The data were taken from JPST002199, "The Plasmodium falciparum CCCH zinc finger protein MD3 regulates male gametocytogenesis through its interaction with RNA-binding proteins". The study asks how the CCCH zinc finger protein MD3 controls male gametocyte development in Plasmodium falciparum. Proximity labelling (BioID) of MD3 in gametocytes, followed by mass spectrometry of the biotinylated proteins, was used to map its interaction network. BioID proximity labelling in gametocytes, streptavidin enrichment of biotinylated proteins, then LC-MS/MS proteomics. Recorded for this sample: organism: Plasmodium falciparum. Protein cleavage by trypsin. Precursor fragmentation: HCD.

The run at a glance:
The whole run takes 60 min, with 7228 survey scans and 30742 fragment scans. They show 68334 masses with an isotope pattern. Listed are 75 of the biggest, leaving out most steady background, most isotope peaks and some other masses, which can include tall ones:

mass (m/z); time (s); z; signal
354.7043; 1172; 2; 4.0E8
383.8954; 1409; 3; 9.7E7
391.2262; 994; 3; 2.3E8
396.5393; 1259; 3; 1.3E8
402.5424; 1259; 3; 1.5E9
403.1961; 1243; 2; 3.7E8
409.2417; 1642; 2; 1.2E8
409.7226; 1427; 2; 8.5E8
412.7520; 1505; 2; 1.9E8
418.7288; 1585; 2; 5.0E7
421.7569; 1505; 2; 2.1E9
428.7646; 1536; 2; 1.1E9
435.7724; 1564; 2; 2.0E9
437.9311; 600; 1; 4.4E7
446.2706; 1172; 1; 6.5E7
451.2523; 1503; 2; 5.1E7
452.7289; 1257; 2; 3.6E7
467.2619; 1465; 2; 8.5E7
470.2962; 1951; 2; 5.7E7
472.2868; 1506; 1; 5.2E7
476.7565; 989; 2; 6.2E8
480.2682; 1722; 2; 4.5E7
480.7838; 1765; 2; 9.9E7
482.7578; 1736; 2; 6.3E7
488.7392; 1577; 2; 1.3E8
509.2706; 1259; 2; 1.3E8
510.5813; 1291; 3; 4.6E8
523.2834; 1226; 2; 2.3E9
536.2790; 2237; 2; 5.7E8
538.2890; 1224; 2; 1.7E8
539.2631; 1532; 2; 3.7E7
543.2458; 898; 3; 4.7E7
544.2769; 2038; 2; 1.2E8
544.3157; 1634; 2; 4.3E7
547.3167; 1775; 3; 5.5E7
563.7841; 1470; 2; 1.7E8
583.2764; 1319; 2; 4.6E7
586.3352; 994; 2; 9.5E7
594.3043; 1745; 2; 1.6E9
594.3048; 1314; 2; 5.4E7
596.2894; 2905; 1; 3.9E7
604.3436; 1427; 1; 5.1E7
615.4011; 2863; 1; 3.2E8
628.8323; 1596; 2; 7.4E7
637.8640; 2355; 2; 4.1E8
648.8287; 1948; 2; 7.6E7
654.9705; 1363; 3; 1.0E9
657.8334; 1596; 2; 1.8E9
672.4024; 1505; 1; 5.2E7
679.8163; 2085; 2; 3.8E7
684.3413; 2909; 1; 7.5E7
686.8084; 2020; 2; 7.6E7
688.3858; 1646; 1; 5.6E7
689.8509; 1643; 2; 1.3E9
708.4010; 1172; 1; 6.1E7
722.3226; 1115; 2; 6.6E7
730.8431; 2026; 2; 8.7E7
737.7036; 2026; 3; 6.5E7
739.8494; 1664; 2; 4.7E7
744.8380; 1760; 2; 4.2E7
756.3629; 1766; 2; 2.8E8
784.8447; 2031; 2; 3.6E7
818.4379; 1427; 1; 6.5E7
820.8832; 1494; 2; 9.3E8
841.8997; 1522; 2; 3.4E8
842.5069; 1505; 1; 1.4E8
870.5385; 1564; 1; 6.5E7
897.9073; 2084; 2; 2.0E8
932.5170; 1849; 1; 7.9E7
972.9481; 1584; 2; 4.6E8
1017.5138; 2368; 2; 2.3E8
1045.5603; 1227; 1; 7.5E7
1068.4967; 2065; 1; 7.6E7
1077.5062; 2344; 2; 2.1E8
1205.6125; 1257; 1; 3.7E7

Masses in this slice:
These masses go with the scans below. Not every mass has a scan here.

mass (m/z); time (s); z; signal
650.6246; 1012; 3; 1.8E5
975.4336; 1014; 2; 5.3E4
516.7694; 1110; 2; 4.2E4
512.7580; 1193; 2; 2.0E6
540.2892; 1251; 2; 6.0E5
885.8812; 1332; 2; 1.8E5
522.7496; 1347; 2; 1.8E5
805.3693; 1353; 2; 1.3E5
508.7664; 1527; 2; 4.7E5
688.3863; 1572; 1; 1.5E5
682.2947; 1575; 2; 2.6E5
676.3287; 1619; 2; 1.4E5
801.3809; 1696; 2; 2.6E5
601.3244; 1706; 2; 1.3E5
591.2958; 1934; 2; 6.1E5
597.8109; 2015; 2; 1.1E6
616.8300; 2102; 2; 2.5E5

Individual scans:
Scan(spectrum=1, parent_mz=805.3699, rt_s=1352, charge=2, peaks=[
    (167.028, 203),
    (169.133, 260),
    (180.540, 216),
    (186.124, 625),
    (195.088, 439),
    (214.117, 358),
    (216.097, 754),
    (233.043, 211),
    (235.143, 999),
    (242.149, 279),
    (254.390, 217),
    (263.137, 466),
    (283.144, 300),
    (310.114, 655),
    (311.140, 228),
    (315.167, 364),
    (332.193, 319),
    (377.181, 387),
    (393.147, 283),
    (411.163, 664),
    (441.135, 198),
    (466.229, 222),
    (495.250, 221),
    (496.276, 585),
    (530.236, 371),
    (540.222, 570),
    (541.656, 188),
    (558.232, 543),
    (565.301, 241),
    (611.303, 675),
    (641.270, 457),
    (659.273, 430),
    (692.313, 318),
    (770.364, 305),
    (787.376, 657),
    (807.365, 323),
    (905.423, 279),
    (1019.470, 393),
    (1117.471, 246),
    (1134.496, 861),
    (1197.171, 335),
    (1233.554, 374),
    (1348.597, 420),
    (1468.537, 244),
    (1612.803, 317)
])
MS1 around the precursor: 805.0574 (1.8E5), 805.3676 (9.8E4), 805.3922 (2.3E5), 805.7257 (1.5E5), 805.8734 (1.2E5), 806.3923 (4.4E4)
Putative IDs:
1. YVNVDNVNTGNNMR, probability 90%
Peak identities:
  235.143 a(2)+
  263.137 b(2)+
  315.167 internal-VNT
  377.181 b(3)+
  692.313 y(6)+
  787.376 b(7)-NH3+
  905.423 y(8)+
  1019.470 b(9)+
  1117.471 y(10)-NH3+
  1134.496 y(10)+
  1233.554 y(11)+

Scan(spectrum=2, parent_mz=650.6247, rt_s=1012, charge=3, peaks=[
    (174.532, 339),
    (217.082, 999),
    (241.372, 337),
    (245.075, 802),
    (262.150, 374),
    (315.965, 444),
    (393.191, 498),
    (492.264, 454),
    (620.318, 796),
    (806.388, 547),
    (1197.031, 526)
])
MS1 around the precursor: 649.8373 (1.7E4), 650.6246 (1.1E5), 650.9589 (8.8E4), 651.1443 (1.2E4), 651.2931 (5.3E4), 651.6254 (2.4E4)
Putative IDs:
1. DETADKNAANNGEQVMSR, probability 90%
Peak identities:
  217.082 a(2)+
  245.075 b(2)+
  262.150 y(2)+
  393.191 y(3)+
  492.264 y(4)+
  620.318 y(5)+
  806.388 y(7)+

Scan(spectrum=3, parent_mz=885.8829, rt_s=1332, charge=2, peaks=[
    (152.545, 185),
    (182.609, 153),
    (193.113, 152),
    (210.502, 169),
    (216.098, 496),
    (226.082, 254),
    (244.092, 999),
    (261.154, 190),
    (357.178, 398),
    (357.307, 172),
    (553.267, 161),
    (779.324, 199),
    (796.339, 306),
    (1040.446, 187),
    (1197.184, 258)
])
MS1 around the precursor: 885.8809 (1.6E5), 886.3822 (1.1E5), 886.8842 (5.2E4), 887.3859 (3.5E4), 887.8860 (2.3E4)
Putative IDs:
1. NEINENNFNEEYNK, probability 90%
Peak identities:
  216.098 a(2)+
  226.082 b(2)-H2O+
  244.092 b(2)+
  261.154 y(2)+
  357.178 b(3)+
  553.267 y(4)+
  779.324 y(6)-NH3+
  796.339 y(6)+
  1040.446 y(8)-NH3+

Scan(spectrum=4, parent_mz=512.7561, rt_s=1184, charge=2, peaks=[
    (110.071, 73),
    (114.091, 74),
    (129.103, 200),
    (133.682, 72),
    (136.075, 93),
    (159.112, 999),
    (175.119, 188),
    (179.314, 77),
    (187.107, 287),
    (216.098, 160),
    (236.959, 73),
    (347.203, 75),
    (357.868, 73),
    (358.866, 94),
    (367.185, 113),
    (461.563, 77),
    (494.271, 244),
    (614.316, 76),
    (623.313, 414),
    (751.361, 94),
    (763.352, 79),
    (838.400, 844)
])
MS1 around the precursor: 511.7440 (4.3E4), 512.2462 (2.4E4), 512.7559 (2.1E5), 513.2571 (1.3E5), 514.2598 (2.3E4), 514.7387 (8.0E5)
Putative IDs:
1. SVSQEFATR, probability 99%
Peak identities:
  159.112 a(2)+
  175.119 y(1)+
  187.107 b(2)+
  216.098 internal-SQ
  347.203 y(3)+
  367.185 y(6)-H2O++
  494.271 y(4)+
  623.313 y(5)+
  838.400 y(7)+

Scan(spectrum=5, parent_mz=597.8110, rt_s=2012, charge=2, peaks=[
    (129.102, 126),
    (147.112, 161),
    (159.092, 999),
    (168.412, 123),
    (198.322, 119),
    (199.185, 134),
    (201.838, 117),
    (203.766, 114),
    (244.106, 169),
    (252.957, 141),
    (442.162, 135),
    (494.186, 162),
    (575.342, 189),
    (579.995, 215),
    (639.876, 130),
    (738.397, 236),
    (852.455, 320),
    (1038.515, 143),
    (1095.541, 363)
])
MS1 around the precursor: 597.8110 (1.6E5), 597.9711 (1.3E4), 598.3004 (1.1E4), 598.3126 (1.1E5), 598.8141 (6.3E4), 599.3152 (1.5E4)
Putative IDs:
1. VGWNYDTLVK, probability 99%
Peak identities:
  129.102 a(2)+
  147.112 y(1)+
  159.092 imm. W
  244.106 internal-GW
  494.186 internal-NYDT
  575.342 y(5)+
  738.397 y(6)+
  852.455 y(7)+
  1038.515 y(8)+
  1095.541 y(9)+

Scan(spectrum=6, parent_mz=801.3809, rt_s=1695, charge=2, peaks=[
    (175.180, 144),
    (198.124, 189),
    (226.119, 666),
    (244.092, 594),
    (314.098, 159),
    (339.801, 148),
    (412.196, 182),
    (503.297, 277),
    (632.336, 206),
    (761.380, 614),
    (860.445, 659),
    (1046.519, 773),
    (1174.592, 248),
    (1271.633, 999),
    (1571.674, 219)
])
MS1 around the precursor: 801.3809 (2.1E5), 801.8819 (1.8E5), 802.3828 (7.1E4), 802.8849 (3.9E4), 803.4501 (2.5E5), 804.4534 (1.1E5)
Putative IDs:
1. NESPQWVEETNIR, probability 99%
Peak identities:
  198.124 internal-PQ-CO
  226.119 internal-PQ
  244.092 b(2)+
  314.098 b(3)-NH3+
  412.196 internal-PQW
  503.297 y(4)+
  632.336 y(5)+
  761.380 y(6)+
  860.445 y(7)+
  1046.519 y(8)+
  1174.592 y(9)+
  1271.633 y(10)+

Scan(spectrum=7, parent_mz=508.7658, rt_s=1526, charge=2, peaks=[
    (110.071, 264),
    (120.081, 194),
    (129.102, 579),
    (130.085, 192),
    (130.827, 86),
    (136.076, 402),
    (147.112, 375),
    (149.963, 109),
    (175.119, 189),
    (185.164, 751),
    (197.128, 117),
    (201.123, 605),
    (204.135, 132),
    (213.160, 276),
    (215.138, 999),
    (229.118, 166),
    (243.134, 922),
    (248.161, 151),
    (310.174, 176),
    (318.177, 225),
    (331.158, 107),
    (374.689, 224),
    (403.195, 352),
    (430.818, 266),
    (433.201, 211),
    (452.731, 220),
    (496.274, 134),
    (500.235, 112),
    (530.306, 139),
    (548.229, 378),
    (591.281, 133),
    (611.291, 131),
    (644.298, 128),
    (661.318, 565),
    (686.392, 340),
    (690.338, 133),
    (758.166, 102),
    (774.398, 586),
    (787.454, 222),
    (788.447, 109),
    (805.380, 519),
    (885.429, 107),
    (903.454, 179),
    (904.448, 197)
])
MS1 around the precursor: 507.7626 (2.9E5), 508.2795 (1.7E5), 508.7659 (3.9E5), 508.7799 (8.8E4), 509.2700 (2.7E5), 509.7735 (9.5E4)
Putative IDs:
1. IEILDDNGK, probability 99%
Peak identities:
  129.102 y(1)-H2O+
  130.085 y(1)-NH3+
  147.112 y(1)+
  201.123 internal-LD-CO
  204.135 y(2)+
  215.138 a(2)+
  229.118 internal-LD
  243.134 b(2)+
  318.177 y(3)+
  331.158 y(6)++
  433.201 y(4)+
  548.229 y(5)+
  644.298 y(6)-NH3+
  661.318 y(6)+
  774.398 y(7)+
  885.429 y(8)-H2O+
  903.454 y(8)+

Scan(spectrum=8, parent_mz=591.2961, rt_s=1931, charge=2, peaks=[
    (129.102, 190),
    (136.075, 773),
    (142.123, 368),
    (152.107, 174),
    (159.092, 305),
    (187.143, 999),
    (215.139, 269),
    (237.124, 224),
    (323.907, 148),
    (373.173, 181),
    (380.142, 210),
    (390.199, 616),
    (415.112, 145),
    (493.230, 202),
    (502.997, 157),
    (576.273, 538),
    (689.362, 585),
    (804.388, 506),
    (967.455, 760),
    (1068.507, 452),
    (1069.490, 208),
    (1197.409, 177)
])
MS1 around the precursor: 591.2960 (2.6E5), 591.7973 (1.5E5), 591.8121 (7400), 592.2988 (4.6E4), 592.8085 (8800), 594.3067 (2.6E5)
Putative IDs:
1. ITYDLWNEK, probability 99%
Peak identities:
  129.102 y(1)-H2O+
  136.075 imm. Y
  159.092 imm. W
  187.143 a(2)+
  215.139 b(2)+
  373.173 y(3)-NH3+
  390.199 y(3)+
  493.230 b(4)+
  576.273 y(4)+
  689.362 y(5)+
  804.388 y(6)+
  967.455 y(7)+
  1068.507 y(8)+

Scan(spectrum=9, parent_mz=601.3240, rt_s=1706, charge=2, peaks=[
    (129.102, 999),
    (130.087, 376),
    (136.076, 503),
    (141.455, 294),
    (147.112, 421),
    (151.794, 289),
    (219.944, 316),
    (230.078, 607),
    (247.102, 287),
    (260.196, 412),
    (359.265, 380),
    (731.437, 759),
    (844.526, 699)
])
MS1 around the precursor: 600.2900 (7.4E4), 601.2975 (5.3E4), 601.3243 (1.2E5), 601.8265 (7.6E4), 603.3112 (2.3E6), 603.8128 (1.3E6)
Putative IDs:
1. DNQLTDGVVIK, probability 99%
Peak identities:
  129.102 y(1)-H2O+
  130.087 y(1)-NH3+
  147.112 y(1)+
  230.078 b(2)+
  260.196 y(2)+
  359.265 y(3)+
  731.437 y(7)+
  844.526 y(8)+

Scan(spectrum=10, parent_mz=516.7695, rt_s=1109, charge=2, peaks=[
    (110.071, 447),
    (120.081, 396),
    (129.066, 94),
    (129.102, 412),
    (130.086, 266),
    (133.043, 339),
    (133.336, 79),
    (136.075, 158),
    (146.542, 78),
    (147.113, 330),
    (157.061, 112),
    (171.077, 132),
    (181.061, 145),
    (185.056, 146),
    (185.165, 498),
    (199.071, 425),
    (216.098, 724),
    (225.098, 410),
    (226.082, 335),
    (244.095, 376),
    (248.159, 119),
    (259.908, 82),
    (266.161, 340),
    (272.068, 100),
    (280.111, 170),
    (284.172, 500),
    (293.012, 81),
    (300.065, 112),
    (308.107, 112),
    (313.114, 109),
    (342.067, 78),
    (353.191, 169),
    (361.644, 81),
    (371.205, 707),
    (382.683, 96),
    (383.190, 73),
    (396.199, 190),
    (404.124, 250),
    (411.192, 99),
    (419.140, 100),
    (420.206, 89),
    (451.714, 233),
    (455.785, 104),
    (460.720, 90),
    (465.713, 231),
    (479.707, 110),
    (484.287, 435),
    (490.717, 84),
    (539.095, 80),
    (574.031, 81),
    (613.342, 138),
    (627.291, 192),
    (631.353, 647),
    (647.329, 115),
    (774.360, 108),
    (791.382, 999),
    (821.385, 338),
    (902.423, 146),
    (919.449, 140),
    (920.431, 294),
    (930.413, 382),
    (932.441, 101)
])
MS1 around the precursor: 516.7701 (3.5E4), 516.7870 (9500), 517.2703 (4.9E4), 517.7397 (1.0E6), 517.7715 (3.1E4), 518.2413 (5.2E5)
Putative IDs:
1. KM(+15.99)IC(+57.02)LSHK, probability 70%
Peak identities:
  110.071 imm. H
  129.102 y(1)-H2O+
  130.086 y(1)-NH3+
  133.043 imm. C(cam)
  147.113 y(1)+
  266.161 y(2)-H2O+
  284.172 y(2)+
  353.191 y(3)-H2O+
  371.205 y(3)+
  484.287 y(4)+
  627.291 y(5)-NH3+

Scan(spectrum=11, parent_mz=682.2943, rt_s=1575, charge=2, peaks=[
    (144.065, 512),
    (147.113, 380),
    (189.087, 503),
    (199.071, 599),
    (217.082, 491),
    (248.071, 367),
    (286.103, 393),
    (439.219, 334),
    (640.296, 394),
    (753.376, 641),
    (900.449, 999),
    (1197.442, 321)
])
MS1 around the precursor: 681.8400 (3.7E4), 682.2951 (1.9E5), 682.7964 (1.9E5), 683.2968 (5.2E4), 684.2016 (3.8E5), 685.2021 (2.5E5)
Putative IDs:
1. DTSC(+57.02)FINSYEK, probability 99%
Peak identities:
  147.113 y(1)+
  189.087 a(2)+
  199.071 b(2)-H2O+
  217.082 b(2)+
  248.071 internal-SC(+57.02)
  286.103 b(3)-H2O+
  439.219 y(3)+
  640.296 y(5)+
  753.376 y(6)+
  900.449 y(7)+

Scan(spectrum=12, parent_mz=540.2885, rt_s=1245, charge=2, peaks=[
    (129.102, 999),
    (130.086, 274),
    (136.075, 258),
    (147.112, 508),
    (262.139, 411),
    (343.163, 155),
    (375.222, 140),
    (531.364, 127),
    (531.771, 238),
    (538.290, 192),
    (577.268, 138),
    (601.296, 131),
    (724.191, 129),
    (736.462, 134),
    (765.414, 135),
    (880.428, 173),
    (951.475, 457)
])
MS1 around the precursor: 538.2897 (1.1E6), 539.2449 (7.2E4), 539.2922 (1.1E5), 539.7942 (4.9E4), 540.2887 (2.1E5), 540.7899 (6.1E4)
Putative IDs:
1. KADINYLDK, probability 99%
Peak identities:
  129.102 y(1)-H2O+
  130.086 y(1)-NH3+
  136.075 imm. Y
  147.112 y(1)+
  262.139 y(2)+
  375.222 y(3)+
  531.771 p-NH3++
  538.290 y(4)+
  765.414 y(6)+
  880.428 y(7)+
  951.475 y(8)+

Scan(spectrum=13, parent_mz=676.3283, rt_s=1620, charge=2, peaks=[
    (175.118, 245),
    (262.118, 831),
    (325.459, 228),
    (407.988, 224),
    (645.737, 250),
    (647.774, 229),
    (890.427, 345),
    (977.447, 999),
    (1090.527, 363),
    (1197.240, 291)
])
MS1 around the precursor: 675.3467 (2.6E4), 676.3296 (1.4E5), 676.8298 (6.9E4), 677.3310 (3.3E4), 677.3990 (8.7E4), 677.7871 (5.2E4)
Putative IDs:
1. FNISSQEIEER, probability 90%
Peak identities:
  175.118 y(1)+
  262.118 b(2)+
  890.427 y(7)+
  977.447 y(8)+
  1090.527 y(9)+

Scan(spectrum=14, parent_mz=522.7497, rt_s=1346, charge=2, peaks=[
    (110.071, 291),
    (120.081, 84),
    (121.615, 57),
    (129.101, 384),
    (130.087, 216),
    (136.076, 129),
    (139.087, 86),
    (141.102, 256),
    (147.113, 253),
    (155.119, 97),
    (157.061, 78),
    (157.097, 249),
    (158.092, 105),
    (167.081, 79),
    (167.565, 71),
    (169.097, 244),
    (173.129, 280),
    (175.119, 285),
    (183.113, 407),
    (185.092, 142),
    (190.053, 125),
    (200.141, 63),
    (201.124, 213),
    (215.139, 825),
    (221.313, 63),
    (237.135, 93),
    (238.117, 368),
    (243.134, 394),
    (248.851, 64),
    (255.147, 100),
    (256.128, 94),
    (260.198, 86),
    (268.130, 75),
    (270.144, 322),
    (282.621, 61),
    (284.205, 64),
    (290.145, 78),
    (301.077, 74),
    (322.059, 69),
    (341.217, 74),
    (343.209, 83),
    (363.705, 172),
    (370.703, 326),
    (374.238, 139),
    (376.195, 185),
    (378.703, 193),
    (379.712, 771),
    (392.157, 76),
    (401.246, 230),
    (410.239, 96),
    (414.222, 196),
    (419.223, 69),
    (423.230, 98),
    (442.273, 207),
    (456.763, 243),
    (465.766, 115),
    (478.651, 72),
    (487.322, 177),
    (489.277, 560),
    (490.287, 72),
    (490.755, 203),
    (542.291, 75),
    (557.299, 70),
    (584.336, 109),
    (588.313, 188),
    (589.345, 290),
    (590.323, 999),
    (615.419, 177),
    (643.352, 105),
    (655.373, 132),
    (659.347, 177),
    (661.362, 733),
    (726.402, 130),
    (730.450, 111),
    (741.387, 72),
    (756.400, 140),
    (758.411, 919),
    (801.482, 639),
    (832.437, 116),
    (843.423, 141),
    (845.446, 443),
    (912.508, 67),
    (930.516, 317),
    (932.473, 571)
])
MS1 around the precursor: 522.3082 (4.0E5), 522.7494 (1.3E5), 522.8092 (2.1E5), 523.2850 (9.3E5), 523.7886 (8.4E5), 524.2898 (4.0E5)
Putative IDs:
1. (+42.01)-M(+15.99)EHFVAPR, probability 90%
Peak identities:
  110.071 imm. H
  120.081 imm. F
  158.092 y(1)-NH3+
  175.119 y(1)+
  190.053 b(1)+
  255.147 y(2)-NH3+
  343.209 y(3)+
  363.705 y(6)++
  392.157 b(3)-CH4SO+
  419.223 y(7)-H2O++
  442.273 y(4)+
  589.345 y(5)+
  726.402 y(6)+

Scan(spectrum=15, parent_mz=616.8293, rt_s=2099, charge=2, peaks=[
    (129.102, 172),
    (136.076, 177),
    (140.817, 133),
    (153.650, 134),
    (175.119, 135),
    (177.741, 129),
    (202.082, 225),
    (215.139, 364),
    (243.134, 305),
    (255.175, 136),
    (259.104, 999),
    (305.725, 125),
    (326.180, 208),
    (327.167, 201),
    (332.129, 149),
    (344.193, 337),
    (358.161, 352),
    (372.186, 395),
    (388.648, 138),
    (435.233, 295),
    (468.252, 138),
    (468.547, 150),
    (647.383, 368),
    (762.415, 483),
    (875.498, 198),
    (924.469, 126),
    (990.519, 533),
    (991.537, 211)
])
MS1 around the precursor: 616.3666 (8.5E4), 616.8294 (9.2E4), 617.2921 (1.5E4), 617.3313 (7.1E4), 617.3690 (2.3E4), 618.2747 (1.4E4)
Putative IDs:
1. LEDIDVLPYR, probability 99%
Peak identities:
  136.076 imm. Y
  175.119 y(1)+
  215.139 a(2)+
  243.134 b(2)+
  358.161 b(3)+
  435.233 y(3)+
  647.383 y(5)+
  762.415 y(6)+
  875.498 y(7)+
  990.519 y(8)+

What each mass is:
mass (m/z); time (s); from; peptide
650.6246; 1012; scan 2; DETADKNAANNGEQVMSR
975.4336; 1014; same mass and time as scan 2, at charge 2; DETADKNAANNGEQVMSR
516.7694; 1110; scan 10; KM(+15.99)IC(+57.02)LSHK (uncertain)
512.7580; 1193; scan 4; SVSQEFATR
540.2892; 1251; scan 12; KADINYLDK
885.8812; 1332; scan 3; NEINENNFNEEYNK
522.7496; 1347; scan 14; (+42.01)-M(+15.99)EHFVAPR
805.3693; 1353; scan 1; YVNVDNVNTGNNMR
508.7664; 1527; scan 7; IEILDDNGK
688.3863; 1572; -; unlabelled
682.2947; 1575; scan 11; DTSC(+57.02)FINSYEK
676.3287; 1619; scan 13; FNISSQEIEER
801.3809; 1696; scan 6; NESPQWVEETNIR
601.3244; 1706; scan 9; DNQLTDGVVIK
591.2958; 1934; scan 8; ITYDLWNEK
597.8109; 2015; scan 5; VGWNYDTLVK
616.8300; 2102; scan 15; LEDIDVLPYR